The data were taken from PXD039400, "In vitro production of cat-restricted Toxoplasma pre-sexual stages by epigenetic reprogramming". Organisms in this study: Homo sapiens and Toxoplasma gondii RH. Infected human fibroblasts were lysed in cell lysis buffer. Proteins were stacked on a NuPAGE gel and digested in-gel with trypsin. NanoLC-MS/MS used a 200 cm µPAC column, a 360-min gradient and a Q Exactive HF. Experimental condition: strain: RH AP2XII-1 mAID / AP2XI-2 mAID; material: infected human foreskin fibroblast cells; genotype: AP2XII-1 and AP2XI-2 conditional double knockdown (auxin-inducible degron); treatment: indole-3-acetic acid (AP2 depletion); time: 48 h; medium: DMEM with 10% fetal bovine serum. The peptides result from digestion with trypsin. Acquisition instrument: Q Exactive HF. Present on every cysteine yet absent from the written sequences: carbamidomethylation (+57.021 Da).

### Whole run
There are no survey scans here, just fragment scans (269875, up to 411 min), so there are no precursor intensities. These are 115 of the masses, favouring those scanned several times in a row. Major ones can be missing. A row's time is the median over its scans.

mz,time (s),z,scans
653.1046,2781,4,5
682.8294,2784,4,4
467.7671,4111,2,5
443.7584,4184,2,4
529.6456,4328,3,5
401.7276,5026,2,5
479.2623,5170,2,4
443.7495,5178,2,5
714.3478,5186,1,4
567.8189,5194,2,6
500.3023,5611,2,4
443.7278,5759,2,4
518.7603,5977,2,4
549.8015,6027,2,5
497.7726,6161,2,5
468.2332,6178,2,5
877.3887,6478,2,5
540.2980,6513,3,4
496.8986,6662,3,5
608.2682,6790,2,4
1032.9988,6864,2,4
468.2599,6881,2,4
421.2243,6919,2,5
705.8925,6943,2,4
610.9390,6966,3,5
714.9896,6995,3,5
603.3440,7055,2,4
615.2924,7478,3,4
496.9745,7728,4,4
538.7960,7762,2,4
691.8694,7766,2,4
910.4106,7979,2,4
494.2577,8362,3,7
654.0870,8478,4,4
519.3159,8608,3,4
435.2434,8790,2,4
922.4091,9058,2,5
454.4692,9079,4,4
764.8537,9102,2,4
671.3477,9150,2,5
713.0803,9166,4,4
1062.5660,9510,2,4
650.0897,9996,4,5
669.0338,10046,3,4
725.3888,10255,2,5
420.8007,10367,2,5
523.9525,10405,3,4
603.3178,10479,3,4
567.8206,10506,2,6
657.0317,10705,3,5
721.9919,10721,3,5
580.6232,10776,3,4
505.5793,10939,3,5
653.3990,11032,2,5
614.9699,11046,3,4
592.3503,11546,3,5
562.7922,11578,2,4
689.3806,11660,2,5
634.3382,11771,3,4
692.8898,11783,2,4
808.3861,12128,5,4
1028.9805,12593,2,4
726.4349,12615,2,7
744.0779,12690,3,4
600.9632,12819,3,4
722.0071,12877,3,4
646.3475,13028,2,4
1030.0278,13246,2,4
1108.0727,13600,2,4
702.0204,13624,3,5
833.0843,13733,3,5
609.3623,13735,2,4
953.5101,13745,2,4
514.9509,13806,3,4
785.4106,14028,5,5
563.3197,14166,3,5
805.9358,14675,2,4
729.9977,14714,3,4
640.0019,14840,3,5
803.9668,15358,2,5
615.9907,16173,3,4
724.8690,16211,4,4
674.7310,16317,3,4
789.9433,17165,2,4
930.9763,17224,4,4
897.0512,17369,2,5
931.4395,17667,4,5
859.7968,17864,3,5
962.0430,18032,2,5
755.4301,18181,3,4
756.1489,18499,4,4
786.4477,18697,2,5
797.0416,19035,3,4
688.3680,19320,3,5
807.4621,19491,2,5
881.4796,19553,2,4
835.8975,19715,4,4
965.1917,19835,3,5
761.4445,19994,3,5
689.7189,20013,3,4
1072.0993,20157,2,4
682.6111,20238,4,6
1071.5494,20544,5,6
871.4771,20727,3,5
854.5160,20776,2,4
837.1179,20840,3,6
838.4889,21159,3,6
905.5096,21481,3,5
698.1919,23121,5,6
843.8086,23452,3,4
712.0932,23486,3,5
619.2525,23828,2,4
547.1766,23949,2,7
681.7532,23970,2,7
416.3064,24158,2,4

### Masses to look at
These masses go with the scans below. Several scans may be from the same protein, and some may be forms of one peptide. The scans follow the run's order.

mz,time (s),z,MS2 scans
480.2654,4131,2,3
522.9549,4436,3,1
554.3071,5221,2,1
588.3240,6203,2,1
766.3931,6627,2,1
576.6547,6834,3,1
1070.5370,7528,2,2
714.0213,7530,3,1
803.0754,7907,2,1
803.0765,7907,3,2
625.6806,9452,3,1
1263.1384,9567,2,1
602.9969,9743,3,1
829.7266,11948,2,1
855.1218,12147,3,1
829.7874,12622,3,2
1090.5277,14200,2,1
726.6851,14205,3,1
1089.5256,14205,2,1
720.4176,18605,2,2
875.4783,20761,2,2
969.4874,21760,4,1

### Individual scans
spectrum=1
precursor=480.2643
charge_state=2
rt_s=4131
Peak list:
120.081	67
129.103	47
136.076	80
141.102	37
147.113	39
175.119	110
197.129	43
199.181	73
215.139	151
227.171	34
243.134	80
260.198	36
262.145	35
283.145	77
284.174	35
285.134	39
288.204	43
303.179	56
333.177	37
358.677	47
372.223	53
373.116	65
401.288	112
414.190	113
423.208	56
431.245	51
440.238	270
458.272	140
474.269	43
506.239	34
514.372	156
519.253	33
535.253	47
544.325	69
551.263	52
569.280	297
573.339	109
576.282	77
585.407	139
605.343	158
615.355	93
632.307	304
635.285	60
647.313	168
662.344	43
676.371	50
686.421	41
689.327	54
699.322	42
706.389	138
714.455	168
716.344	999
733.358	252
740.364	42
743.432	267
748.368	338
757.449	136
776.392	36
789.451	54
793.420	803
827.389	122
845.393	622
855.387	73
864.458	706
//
Ranking: {"LLTPCDLK": 0.90}
Protein: Pre-rRNA processing protein (TGVEG_225125, V4ZJY9, Toxoplasma gondii)
Ions assigned: {"129.103": "y1-H2O+", "147.113": "y1+", "199.181": "a2+", "260.198": "y2+", "535.253": "y4+", "632.307": "y5+", "733.358": "y6+"}

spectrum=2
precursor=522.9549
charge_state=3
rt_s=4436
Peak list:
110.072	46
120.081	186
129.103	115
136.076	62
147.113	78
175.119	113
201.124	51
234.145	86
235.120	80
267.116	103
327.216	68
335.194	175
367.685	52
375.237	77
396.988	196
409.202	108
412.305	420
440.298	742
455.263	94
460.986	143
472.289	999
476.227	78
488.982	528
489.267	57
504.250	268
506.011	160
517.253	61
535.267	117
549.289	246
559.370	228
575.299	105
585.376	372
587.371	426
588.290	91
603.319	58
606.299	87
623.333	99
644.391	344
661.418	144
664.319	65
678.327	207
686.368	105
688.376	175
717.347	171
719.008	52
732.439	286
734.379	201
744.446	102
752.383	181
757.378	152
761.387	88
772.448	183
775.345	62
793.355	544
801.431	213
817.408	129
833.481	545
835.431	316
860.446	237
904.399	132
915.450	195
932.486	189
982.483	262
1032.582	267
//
Ranking: {"DGKPHAQTFLPLSR": 0.99}
Protein: Pre-rRNA processing protein (TGVEG_225125, V4ZJY9, Toxoplasma gondii)
Ions assigned: {"110.072": "imm H", "120.081": "imm F", "175.119": "y1+", "367.685": "b7++", "375.237": "y3+", "409.202": "b8-H2O++", "455.263": "y4-NH3+", "472.289": "y4+", "517.253": "b5-H2O+", "535.267": "b5+", "585.376": "y5+", "588.290": "b6-H2O+", "606.299": "b6+", "732.439": "y6+", "817.408": "b8-H2O+", "833.481": "y7+", "982.483": "b9+", "1032.582": "y9+"}
Apparently also in the isolation window: RIGIFGQDEDVTSK, charge 3, m/z 522.27; its peaks: y1+ 147.113, y2+ 234.145, b3+ 327.216, y3+ 335.194, b4+ 440.298, y5+ 549.289, b5+ 587.371, b6+ 644.391, b7+ 772.448, y7+ 793.355

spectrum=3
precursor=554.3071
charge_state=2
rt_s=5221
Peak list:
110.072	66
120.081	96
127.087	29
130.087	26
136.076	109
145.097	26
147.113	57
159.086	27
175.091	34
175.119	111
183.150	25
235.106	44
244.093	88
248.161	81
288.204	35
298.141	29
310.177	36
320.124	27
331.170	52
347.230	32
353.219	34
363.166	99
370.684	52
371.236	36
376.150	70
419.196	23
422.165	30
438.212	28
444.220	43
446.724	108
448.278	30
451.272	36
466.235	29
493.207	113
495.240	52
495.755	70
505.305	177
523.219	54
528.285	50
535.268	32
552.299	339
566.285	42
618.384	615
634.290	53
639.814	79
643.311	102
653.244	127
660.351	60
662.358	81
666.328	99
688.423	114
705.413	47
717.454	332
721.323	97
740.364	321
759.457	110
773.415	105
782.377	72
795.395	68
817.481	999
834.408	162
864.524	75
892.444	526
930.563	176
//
Ranking: {"AGDFVLGTVTK": 0.99}
Protein: Pre-rRNA processing protein (TGVEG_225125, V4ZJY9, Toxoplasma gondii)
Ions assigned: {"120.081": "imm F", "130.087": "y1-NH3+", "147.113": "y1+", "244.093": "b3+", "248.161": "y2+", "320.124": "int GDF", "347.230": "y3+", "419.196": "int GDFV", "448.278": "y4+", "505.305": "y5+", "618.384": "y6+", "717.454": "y7+", "864.524": "y8+"}

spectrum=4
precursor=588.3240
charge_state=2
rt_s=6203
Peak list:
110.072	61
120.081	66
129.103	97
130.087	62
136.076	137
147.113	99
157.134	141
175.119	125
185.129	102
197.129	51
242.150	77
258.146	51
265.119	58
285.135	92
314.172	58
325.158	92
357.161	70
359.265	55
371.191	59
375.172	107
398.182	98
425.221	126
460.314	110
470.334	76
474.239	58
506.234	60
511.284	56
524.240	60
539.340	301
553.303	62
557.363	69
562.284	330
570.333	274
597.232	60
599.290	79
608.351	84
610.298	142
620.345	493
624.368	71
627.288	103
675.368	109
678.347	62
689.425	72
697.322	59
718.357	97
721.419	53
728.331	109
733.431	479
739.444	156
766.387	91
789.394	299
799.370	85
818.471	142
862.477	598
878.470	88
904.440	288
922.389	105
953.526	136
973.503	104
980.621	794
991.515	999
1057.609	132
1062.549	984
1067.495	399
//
Ranking: {"LAEELCTLVK": 0.99}
Protein: Pre-rRNA processing protein (TGVEG_225125, V4ZJY9, Toxoplasma gondii)
Ions assigned: {"129.103": "y1-H2O+", "130.087": "y1-NH3+", "147.113": "y1+", "157.134": "a2+", "185.129": "b2+", "314.172": "b3+", "357.161": "int LCT-H2O", "359.265": "y3+", "375.172": "int LCT", "460.314": "y4+", "474.239": "int CTLV", "620.345": "y5+", "733.431": "y6+", "799.370": "b7-H2O+", "862.477": "y7+", "973.503": "y8-H2O+", "991.515": "y8+", "1062.549": "y9+"}
Apparently also in the isolation window: IQEYCYDNIHFMK, charge 3, m/z 587.60; its peaks: b2+ 242.150, b3+ 371.191, y3+ 425.221, y4+ 562.284, y5+ 675.368, y7+ 904.440, y8+ 1067.495

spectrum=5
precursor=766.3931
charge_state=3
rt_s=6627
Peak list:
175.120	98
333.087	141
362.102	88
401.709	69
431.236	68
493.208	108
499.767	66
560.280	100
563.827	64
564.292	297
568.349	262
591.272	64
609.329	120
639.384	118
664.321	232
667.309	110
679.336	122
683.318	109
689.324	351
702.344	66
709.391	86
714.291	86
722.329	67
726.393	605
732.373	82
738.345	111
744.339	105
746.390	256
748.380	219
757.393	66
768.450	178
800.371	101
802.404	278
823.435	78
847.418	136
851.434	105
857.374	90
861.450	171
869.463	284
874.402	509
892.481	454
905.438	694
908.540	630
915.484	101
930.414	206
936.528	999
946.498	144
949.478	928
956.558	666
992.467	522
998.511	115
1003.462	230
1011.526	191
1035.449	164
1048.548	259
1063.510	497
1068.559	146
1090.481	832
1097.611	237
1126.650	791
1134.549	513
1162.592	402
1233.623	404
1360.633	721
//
Ranking: {"RLAGEAAGPLPEAASPEFVEER isolated at M+1": 0.90}
Protein: Pre-rRNA processing protein (TGVEG_225125, V4ZJY9, Toxoplasma gondii)
Ions assigned: {"175.120": "y1+", "679.336": "y5+", "726.393": "b8+", "823.435": "b9+", "905.438": "y7+", "936.528": "b10+", "992.467": "y8+", "1063.510": "y9+", "1134.549": "y10+", "1360.633": "y12+"}

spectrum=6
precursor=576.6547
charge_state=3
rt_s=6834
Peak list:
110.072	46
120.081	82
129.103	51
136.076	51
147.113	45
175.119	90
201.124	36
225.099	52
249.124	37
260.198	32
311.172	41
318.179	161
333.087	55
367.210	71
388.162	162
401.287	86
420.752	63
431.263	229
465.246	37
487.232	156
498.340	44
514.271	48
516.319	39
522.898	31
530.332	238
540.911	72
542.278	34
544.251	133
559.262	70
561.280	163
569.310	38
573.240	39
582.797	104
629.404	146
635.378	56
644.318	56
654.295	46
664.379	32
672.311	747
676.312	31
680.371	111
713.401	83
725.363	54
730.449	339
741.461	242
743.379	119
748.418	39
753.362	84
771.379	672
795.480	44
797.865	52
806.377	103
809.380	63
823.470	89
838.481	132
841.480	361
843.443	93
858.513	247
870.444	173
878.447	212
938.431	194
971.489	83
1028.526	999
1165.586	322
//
Ranking: {"SHYVGQVVQTVVLGGGK": 0.99}
Protein: Pre-rRNA processing protein (TGVEG_225125, V4ZJY9, Toxoplasma gondii)
Ions assigned: {"110.072": "imm H", "129.103": "y1-H2O+", "136.076": "imm Y", "147.113": "y1+", "201.124": "int TV", "225.099": "b2+", "318.179": "y4+", "388.162": "b3+", "420.752": "y9-H2O++", "431.263": "y5+", "487.232": "b4+", "530.332": "y6+", "544.251": "b5+", "629.404": "y7+", "644.318": "a6+", "654.295": "b6-H2O+", "672.311": "b6+", "730.449": "y8+", "753.362": "b7-H2O+", "771.379": "b7+", "841.480": "y9-NH3+", "858.513": "y9+", "870.444": "b8+"}

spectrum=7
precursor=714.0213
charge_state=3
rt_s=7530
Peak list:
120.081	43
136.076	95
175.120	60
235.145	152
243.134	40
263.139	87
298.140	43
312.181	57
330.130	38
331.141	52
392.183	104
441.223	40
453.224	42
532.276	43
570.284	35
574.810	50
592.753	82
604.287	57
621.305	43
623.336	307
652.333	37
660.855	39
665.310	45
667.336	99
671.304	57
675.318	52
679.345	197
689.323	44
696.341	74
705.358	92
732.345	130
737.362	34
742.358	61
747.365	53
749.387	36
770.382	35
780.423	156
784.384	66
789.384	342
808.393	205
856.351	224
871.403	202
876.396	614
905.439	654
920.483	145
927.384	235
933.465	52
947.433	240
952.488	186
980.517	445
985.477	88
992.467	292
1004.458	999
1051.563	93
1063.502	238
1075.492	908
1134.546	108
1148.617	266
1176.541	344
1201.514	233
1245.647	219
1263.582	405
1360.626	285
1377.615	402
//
Ranking: {"LAGEAAGPLPEAASPEFVEER": 0.90}
Protein: Pre-rRNA processing protein (TGVEG_225125, V4ZJY9, Toxoplasma gondii)
Ions assigned: {"120.081": "imm F", "175.120": "y1+", "298.140": "int PEA", "453.224": "y7++", "532.276": "y4+", "570.284": "b7+", "667.336": "b8+", "679.345": "y5+", "737.362": "y13++", "780.423": "b9+", "808.393": "y6+", "905.439": "y7+", "992.467": "y8+", "1063.502": "y9+", "1134.546": "y10+", "1148.617": "b13+", "1263.582": "y11+", "1360.626": "y12+"}
Apparently also in the isolation window: YVELFLNSTAGASGGAYEHR, charge 3, m/z 714.68; its peaks: b2+ 263.139, b3+ 392.183, y3+ 441.223, y4+ 604.287, b5+ 652.333, y5+ 675.318, y6+ 732.345, y8+ 876.396, y9+ 947.433, y10+ 1004.458, y11+ 1075.492, y12+ 1176.541, y14+ 1377.615

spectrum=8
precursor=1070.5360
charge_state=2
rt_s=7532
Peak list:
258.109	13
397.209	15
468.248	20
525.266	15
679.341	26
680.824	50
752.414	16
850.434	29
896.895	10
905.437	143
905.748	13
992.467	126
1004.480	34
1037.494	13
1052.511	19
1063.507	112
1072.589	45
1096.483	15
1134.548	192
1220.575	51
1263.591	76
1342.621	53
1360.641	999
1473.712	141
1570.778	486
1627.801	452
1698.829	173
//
The same neutral mass as scan 7, in a different charge state and at about the same time. The peaks in common include that scan's y5+, y7+, y8+, y9+, y10+, y11+ and y12+.
Ranking: {"LAGEAAGPLPEAASPEFVEER": 0.99}
Protein: Pre-rRNA processing protein (TGVEG_225125, V4ZJY9, Toxoplasma gondii)
Ions assigned: {"258.109": "int AGE", "679.341": "y5+", "680.824": "y12++", "905.437": "y7+", "992.467": "y8+", "1063.507": "y9+", "1134.548": "y10+", "1263.591": "y11+", "1342.621": "y12-H2O+", "1360.641": "y12+", "1473.712": "y13+", "1570.778": "y14+", "1627.801": "y15+", "1698.829": "y16+"}

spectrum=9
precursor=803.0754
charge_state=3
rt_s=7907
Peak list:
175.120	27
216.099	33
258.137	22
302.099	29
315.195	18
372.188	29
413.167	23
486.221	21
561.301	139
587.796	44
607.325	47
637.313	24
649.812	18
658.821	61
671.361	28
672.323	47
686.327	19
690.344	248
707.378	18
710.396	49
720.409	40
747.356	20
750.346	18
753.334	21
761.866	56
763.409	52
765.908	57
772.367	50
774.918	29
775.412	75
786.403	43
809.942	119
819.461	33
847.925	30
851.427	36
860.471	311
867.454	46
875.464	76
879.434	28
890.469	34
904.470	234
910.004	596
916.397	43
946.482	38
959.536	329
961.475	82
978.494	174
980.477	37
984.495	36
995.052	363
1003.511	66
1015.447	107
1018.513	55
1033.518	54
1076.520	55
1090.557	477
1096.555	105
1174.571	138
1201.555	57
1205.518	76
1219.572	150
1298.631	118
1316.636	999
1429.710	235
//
Ranking: {"NTGVVLEHQLPEGETIEGLSER": 0.99}
Protein: Pre-rRNA processing protein (TGVEG_225125, V4ZJY9, Toxoplasma gondii)
Ions assigned: {"175.120": "y1+", "216.099": "b2+", "372.188": "b4+", "413.167": "int PEGE", "561.301": "y5+", "649.812": "y12-H2O++", "658.821": "y12++", "672.323": "y6-H2O+", "690.344": "y6+", "786.403": "y7-NH3+", "847.925": "y15++", "904.470": "y8+", "961.475": "b9-NH3+", "978.494": "b9+", "1018.513": "y18++", "1033.518": "y9+", "1090.557": "y10+", "1096.555": "y20++", "1201.555": "y11-H2O+", "1219.572": "y11+", "1298.631": "y12-H2O+", "1316.636": "y12+", "1429.710": "y13+"}

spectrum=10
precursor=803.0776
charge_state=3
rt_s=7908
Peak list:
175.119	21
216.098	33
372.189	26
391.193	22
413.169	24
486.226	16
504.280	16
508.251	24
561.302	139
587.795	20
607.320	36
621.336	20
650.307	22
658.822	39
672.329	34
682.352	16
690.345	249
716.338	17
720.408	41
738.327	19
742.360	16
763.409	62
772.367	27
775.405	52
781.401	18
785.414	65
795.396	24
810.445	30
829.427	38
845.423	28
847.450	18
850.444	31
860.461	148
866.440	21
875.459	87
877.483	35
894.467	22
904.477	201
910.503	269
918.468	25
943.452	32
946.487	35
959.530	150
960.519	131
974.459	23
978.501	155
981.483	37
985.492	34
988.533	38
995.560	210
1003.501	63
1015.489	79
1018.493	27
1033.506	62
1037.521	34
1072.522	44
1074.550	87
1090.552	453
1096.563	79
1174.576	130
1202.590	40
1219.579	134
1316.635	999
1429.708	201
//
Same precursor as scan 9 and at about the same time. Shared peaks include scan 9's y8+, y9+, y10+, y11+, y12+, y12++, y13+ and y20++.
Ranking: {"NTGVVLEHQLPEGETIEGLSER": 0.99}
Protein: Pre-rRNA processing protein (TGVEG_225125, V4ZJY9, Toxoplasma gondii)
Ions assigned: {"175.119": "y1+", "216.098": "b2+", "372.189": "b4+", "391.193": "y3+", "413.169": "int PEGE", "504.280": "y4+", "508.251": "y9-H2O++", "561.302": "y5+", "650.307": "y12-NH3++", "658.822": "y12++", "672.329": "y6-H2O+", "690.345": "y6+", "785.414": "y7-H2O+", "850.444": "b8+", "904.477": "y8+", "978.501": "b9+", "1033.506": "y9+", "1072.522": "y10-H2O+", "1074.550": "b10-NH3+", "1090.552": "y10+", "1096.563": "y20++", "1219.579": "y11+", "1316.635": "y12+", "1429.708": "y13+"}

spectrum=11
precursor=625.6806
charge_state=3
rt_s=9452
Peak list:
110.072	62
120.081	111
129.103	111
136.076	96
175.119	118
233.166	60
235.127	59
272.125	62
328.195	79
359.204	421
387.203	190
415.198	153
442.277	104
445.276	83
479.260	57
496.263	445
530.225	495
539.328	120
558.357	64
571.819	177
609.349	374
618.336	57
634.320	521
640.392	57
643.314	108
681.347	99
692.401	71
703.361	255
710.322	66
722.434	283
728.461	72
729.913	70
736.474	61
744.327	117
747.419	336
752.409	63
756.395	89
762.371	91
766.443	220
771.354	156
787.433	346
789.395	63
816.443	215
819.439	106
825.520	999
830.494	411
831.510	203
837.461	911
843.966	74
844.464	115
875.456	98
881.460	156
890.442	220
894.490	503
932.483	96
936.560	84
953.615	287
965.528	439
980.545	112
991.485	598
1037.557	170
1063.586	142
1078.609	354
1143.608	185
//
Ranking: {"TSLDW(diox)SSIKPGLLVQAK": 0.85, "something else": 0.15}
Protein: Pre-rRNA processing protein (TGVEG_225125, V4ZJY9, Toxoplasma gondii)
Ions assigned: {"129.103": "y1-H2O+", "328.195": "y3-H2O+", "445.276": "y4+", "558.357": "y5+", "728.461": "y7+", "729.913": "y13++", "756.395": "b14-H2O++", "787.433": "y14++", "825.520": "y8+", "843.966": "y15++", "844.464": "y15++ M+1", "953.615": "y9+"}

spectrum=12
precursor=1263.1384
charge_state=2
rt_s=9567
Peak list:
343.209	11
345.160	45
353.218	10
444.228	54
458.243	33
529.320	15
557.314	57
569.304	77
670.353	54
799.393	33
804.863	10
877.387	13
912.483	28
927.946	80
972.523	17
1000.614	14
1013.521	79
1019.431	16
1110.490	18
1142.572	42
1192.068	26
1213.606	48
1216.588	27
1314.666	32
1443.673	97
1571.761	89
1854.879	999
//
Ranking: {"VIICALPGEQETAETLETPEAPR isolated at M+1": 0.99}
Protein: Pre-rRNA processing protein (TGVEG_225125, V4ZJY9, Toxoplasma gondii)
Ions assigned: {"343.209": "y3+", "345.160": "int ICA", "458.243": "int IICA", "529.320": "a5+", "557.314": "b5+", "569.304": "y5+", "670.353": "y6+", "799.393": "y7+", "912.483": "y8+", "927.946": "y17++", "1013.521": "y9+", "1142.572": "y10+", "1213.606": "y11+", "1314.666": "y12+", "1443.673": "y13+", "1571.761": "y14+"}

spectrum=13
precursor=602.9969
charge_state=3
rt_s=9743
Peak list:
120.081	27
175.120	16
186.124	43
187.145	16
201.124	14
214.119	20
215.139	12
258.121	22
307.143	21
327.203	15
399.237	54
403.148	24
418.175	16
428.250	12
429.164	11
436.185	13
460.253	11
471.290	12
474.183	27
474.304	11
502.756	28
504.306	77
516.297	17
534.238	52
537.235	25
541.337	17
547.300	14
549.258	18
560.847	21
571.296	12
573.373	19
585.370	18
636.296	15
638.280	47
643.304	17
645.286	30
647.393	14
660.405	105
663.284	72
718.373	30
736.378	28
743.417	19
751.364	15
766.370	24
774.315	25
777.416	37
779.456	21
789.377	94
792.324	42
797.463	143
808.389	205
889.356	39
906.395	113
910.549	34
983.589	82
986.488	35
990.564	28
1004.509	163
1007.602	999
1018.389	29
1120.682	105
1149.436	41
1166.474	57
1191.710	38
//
Ranking: {"NVDTDAALPLHSVLSVR": 0.99}
Protein: Pre-rRNA processing protein (TGVEG_225125, V4ZJY9, Toxoplasma gondii)
Ions assigned: {"175.120": "y1+", "186.124": "a2+", "201.124": "int LS", "214.119": "b2+", "399.237": "y7++", "403.148": "int DTDA", "474.304": "y4+", "504.306": "y9++", "560.847": "y10++", "573.373": "y5+", "647.393": "int PLHSVL", "660.405": "y6+", "779.456": "y7-H2O+", "797.463": "y7+", "910.549": "y8+", "1007.602": "y9+", "1120.682": "y10+"}

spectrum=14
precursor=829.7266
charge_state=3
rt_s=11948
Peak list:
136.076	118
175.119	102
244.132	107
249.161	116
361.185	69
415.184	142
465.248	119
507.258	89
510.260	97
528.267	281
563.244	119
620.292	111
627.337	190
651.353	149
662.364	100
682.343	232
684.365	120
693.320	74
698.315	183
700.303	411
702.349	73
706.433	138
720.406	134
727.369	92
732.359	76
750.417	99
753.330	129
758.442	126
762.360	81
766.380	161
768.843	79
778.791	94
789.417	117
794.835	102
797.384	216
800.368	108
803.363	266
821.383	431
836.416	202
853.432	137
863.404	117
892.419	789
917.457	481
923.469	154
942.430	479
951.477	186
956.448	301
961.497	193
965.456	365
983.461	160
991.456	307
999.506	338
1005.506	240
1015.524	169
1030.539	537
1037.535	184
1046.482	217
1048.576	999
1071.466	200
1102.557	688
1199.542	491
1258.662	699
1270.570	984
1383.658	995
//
Ranking: {"AATASVAQM(ox)ANALAQELEHSDADR isolated at M+1": 0.85, "something else": 0.15}
Protein: Pre-rRNA processing protein (TGVEG_225125, V4ZJY9, Toxoplasma gondii)
Ions assigned: {"175.119": "y1+", "244.132": "b3+", "361.185": "y3+", "563.244": "y5+", "700.303": "y6+", "942.430": "y8+", "1071.466": "y9+", "1199.542": "y10+", "1270.570": "y11+", "1383.658": "y12+"}

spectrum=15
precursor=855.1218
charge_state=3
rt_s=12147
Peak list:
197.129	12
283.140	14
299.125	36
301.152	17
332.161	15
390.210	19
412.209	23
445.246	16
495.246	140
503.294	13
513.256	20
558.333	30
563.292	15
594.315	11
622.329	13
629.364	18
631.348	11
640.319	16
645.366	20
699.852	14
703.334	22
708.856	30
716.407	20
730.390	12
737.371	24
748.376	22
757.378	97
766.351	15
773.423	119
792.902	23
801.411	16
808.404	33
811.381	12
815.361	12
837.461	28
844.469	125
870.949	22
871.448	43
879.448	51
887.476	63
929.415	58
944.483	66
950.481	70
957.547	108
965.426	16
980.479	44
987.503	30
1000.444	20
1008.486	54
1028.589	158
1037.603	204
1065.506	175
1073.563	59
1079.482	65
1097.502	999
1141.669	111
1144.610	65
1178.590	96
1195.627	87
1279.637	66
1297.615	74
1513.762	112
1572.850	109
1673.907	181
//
Ranking: {"NSVANGTFVTGSSSLLALAGASTGKPR": 0.90}
Protein: Pre-rRNA processing protein (TGVEG_225125, V4ZJY9, Toxoplasma gondii)
Ions assigned: {"283.140": "b3-H2O+", "301.152": "b3+", "558.333": "y5+", "645.366": "y6+", "716.407": "y7+", "773.423": "y8+", "837.461": "y18++", "844.469": "y9+", "957.547": "y10+", "1028.589": "y11+", "1141.669": "y12+", "1572.850": "y17+", "1673.907": "y18+"}
Apparently also in the isolation window: SPFLLASGSSDDNAGLFGVAPHTLGPHAGSSPEAR, charge 4, m/z 855.67; its peaks: b3+ 332.161, b4+ 445.246, b6+ 629.364, y7+ 703.334, y10+ 1008.486, y11+ 1065.506, y12+ 1178.590, y13+ 1279.637

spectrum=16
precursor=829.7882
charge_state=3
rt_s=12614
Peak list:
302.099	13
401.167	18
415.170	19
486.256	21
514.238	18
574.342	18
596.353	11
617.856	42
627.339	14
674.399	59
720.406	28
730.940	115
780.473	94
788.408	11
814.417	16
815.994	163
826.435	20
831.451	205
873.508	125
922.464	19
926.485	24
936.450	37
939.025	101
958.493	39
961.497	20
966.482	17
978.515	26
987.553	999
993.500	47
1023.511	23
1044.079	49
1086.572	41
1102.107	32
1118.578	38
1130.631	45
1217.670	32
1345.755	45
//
Ranking: {"VGEDLPMDAVLLSPGAAVRPGAPVR": 0.90}
Protein: Pre-rRNA processing protein (TGVEG_225125, V4ZJY9, Toxoplasma gondii)
Ions assigned: {"302.099": "int GED", "401.167": "b4+", "514.238": "int PMDAV", "574.342": "y12++", "596.353": "y6+", "617.856": "y13++", "674.399": "y14++", "730.940": "y15++", "780.473": "y16++", "815.994": "y17++", "873.508": "y18++", "939.025": "y19++", "987.553": "y20++", "1217.670": "y13-NH3+"}

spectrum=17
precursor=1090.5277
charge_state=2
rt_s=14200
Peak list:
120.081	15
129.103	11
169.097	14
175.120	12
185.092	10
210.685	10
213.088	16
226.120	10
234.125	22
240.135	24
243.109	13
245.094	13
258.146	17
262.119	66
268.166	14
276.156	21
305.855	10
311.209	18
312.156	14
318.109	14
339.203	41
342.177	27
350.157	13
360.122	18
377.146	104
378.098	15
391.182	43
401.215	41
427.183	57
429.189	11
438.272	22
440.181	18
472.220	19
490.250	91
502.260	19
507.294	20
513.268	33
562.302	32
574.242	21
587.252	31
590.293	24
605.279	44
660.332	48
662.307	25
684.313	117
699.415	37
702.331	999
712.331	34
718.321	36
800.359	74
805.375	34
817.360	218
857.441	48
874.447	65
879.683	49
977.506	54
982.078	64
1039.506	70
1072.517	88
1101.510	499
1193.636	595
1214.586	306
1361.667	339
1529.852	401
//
Ranking: {"NFDVGANVFLGNLDPDVDEK isolated at M+2": 0.99}
Protein: Splicing factor 3B subunit 4 (BN1205_065460, V5BAB1, Toxoplasma gondii)
Ions assigned: {"120.081": "imm F", "129.103": "y1-H2O+", "185.092": "int DP-CO", "213.088": "int DP", "234.125": "a2+", "243.109": "int GAN", "245.094": "b2-NH3+", "258.146": "y2-H2O+", "262.119": "b2+", "276.156": "y2+", "312.156": "int PDV", "342.177": "int VGAN", "360.122": "b3-NH3+", "377.146": "b3+", "391.182": "y3+", "427.183": "int DPDV", "490.250": "y4+", "587.252": "b6-NH3+", "605.279": "y5+", "684.313": "y6-H2O+", "702.331": "y6+", "718.321": "b7+", "800.359": "b8-NH3+", "817.360": "y7+", "1101.510": "y10+", "1214.586": "y11+"}

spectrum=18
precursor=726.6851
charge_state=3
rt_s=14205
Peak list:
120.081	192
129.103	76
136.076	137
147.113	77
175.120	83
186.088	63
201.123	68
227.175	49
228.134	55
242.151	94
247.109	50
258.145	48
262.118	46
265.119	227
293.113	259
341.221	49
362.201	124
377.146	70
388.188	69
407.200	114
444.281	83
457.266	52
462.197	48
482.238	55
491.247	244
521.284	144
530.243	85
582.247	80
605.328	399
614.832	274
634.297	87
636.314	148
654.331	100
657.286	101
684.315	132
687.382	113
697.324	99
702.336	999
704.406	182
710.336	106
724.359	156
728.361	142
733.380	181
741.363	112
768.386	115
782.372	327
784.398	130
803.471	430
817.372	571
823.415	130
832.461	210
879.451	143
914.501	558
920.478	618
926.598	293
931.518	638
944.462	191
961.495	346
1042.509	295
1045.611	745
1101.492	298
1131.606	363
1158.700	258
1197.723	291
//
Ranking: {"NFDVGANVFLGNLDPDVDEK": 0.90}
Protein: Splicing factor 3B subunit 4 (BN1205_065460, V5BAB1, Toxoplasma gondii)
Ions assigned: {"120.081": "imm F", "129.103": "y1-H2O+", "147.113": "y1+", "258.145": "y2-H2O+", "262.118": "b2+", "377.146": "b3+", "684.315": "y6-H2O+", "702.336": "y6+", "817.372": "b8+", "823.415": "y15++", "1101.492": "y10+"}

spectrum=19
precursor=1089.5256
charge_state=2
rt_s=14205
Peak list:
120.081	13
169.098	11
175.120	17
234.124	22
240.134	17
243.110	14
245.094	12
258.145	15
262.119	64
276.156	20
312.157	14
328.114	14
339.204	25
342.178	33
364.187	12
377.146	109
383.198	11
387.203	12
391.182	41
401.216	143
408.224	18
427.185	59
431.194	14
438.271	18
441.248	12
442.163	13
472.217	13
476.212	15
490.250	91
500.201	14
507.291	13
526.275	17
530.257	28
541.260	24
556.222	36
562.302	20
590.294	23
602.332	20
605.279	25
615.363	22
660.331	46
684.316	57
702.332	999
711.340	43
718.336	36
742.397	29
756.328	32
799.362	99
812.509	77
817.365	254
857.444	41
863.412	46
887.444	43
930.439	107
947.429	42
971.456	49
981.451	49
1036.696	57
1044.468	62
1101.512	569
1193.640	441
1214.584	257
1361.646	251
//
The same neutral mass as scan 18, at another charge and at about the same time. Shared peaks include that scan's b2+, b3+, y6+ and y10+.
Ranking: {"NFDVGANVFLGNLDPDVDEK": 0.99}
Protein: Splicing factor 3B subunit 4 (BN1205_065460, V5BAB1, Toxoplasma gondii)
Ions assigned: {"120.081": "imm F", "234.124": "a2+", "243.110": "int GAN", "245.094": "b2-NH3+", "258.145": "y2-H2O+", "262.119": "b2+", "276.156": "y2+", "312.157": "int PDV", "328.114": "int DPD", "342.178": "int VGAN", "377.146": "b3+", "391.182": "y3+", "427.185": "int DPDV", "476.212": "b4+", "490.250": "y4+", "556.222": "int PDVDE", "605.279": "y5+", "684.316": "y6-H2O+", "702.332": "y6+", "799.362": "b8-H2O+", "817.365": "y7+", "930.439": "y8+", "947.429": "b9-NH3+", "1101.512": "y10+", "1214.584": "y11+", "1361.646": "y12+"}

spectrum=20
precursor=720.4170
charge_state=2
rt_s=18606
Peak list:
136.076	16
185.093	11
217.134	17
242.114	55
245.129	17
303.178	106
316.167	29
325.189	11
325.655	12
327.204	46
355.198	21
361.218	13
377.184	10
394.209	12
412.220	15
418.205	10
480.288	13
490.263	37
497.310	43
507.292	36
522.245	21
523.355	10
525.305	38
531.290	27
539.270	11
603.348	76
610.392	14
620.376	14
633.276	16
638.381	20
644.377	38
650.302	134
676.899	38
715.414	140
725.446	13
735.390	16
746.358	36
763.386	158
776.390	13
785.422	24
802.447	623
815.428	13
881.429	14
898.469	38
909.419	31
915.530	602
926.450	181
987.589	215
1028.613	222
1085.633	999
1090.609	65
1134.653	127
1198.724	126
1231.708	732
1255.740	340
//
Ranking: {"SPGLGLLSALLDQR": 0.99}
Protein: Pre-rRNA processing protein (TGVEG_225125, V4ZJY9, Toxoplasma gondii)
Ions assigned: {"185.093": "b2+", "242.114": "b3+", "303.178": "y2+", "325.189": "int PGLG", "327.204": "a4+", "355.198": "b4+", "394.209": "b5-H2O+", "412.220": "b5+", "418.205": "y3+", "497.310": "a6+", "507.292": "b6-H2O+", "525.305": "b6+", "531.290": "y4+", "620.376": "b7-H2O+", "644.377": "y5+", "676.899": "y13++", "715.414": "y6+", "785.422": "y7-NH3+", "802.447": "y7+", "915.530": "y8+", "1028.613": "y9+", "1085.633": "y10+", "1198.724": "y11+", "1255.740": "y12+"}

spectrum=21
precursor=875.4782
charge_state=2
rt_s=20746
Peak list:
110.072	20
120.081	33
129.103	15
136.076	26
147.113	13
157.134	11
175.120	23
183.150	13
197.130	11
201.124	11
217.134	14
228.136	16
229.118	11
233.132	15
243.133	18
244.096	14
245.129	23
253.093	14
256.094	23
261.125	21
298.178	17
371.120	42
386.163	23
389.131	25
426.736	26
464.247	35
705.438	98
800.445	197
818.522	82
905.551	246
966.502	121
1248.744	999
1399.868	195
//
Ranking: {"EGSDLPFVSLAFLGGLK": 0.90}
Protein: Pre-rRNA processing protein (TGVEG_225125, V4ZJY9, Toxoplasma gondii)
Ions assigned: {"120.081": "imm F", "129.103": "y1-H2O+", "147.113": "y1+", "201.124": "int SL", "217.134": "int PF-CO", "228.136": "int LGG", "229.118": "int DL", "245.129": "int PF", "256.094": "b3-H2O+", "371.120": "b4-H2O+", "389.131": "b4+", "705.438": "y7+", "818.522": "y8+", "905.551": "y9+", "1248.744": "y12+"}

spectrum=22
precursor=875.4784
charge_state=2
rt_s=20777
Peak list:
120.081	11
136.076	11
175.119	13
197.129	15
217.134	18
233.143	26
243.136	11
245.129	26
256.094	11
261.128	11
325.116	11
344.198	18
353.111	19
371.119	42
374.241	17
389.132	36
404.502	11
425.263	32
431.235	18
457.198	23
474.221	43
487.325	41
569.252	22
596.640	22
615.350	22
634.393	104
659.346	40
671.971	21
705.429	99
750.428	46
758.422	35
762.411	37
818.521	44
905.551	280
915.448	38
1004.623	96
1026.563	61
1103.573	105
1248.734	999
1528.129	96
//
Same precursor as scan 21. The peaks in common include that scan's b4+, y7+, y8+, y9+ and y12+.
Ranking: {"EGSDLPFVSLAFLGGLK": 0.99}
Protein: Pre-rRNA processing protein (TGVEG_225125, V4ZJY9, Toxoplasma gondii)
Ions assigned: {"120.081": "imm F", "217.134": "int PF-CO", "245.129": "int PF", "256.094": "b3-H2O+", "344.198": "int PFV", "371.119": "b4-H2O+", "374.241": "y4+", "389.132": "b4+", "487.325": "y5+", "615.350": "int PFVSLA", "634.393": "y6+", "705.429": "y7+", "818.521": "y8+", "905.551": "y9+", "1004.623": "y10+", "1248.734": "y12+"}

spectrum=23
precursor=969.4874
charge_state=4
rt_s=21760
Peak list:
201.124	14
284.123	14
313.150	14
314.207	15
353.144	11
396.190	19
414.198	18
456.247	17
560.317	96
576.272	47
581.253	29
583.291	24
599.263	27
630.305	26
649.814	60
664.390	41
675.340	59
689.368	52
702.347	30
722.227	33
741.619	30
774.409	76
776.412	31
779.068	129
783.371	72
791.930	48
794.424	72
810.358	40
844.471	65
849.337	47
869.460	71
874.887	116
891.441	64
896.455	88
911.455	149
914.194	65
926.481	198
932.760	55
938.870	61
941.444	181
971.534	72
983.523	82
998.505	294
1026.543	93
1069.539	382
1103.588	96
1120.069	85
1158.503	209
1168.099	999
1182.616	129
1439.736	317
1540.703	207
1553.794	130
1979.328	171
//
Ranking: {"AASTTAAALHASAESAEPGESLDALLEQLASHVDSLQGR": 0.90}
Protein: Pre-rRNA processing protein (TGVEG_225125, V4ZJY9, Toxoplasma gondii)
Ions assigned: {"201.124": "int SL", "284.123": "int EPG", "313.150": "b4-H2O+", "414.198": "b5-H2O+", "456.247": "y8++", "560.317": "y5+", "583.291": "y11-NH3++", "599.263": "int PGESLD", "675.340": "y6+", "774.409": "y7+", "779.068": "y22+++", "911.455": "y8+", "926.481": "y17++", "998.505": "y9+", "1026.543": "y19++", "1069.539": "y10+", "1168.099": "y22++", "1182.616": "y11+", "1439.736": "y13+", "1540.703": "b17+"}

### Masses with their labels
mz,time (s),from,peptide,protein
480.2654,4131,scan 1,LLTPCDLK,Pre-rRNA processing protein (V4ZJY9)
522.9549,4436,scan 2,DGKPHAQTFLPLSR,Pre-rRNA processing protein (V4ZJY9)
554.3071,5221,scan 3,AGDFVLGTVTK,Pre-rRNA processing protein (V4ZJY9)
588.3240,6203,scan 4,LAEELCTLVK,Pre-rRNA processing protein (V4ZJY9)
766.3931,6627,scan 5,RLAGEAAGPLPEAASPEFVEER isolated at M+1,Pre-rRNA processing protein (V4ZJY9)
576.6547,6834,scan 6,SHYVGQVVQTVVLGGGK,Pre-rRNA processing protein (V4ZJY9)
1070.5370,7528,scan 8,LAGEAAGPLPEAASPEFVEER,Pre-rRNA processing protein (V4ZJY9)
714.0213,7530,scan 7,LAGEAAGPLPEAASPEFVEER,Pre-rRNA processing protein (V4ZJY9)
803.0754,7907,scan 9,NTGVVLEHQLPEGETIEGLSER,Pre-rRNA processing protein (V4ZJY9)
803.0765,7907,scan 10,NTGVVLEHQLPEGETIEGLSER,Pre-rRNA processing protein (V4ZJY9)
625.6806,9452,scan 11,TSLDW(diox)SSIKPGLLVQAK,Pre-rRNA processing protein (V4ZJY9)
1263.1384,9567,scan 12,VIICALPGEQETAETLETPEAPR isolated at M+1,Pre-rRNA processing protein (V4ZJY9)
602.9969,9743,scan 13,NVDTDAALPLHSVLSVR,Pre-rRNA processing protein (V4ZJY9)
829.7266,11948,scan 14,AATASVAQM(ox)ANALAQELEHSDADR isolated at M+1,Pre-rRNA processing protein (V4ZJY9)
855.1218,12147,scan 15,NSVANGTFVTGSSSLLALAGASTGKPR,Pre-rRNA processing protein (V4ZJY9)
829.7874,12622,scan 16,VGEDLPMDAVLLSPGAAVRPGAPVR,Pre-rRNA processing protein (V4ZJY9)
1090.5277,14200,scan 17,NFDVGANVFLGNLDPDVDEK isolated at M+2,Splicing factor 3B subunit 4 (V5BAB1)
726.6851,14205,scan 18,NFDVGANVFLGNLDPDVDEK,Splicing factor 3B subunit 4 (V5BAB1)
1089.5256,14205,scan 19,NFDVGANVFLGNLDPDVDEK,Splicing factor 3B subunit 4 (V5BAB1)
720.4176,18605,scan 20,SPGLGLLSALLDQR,Pre-rRNA processing protein (V4ZJY9)
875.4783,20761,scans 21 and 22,EGSDLPFVSLAFLGGLK,Pre-rRNA processing protein (V4ZJY9)
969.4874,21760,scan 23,AASTTAAALHASAESAEPGESLDALLEQLASHVDSLQGR,Pre-rRNA processing protein (V4ZJY9)

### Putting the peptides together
- Scans 1, 2, 3, 4, 5, 6, 7, 8, 9, 10, 11, 12, 13, 14, 15, 16, 20, 21, 22 and 23: 17 peptides of Pre-rRNA processing protein (TGVEG_225125, V4ZJY9, Toxoplasma gondii). These scans cover residues 181-211, 295-311, 321-343, 383-399, 473-511, 660-678, 870-886, 1036-1070, 1077-1100, 1116-1142, 1274-1287, 1356-1377 and 1883-1904 of its 2863 residues.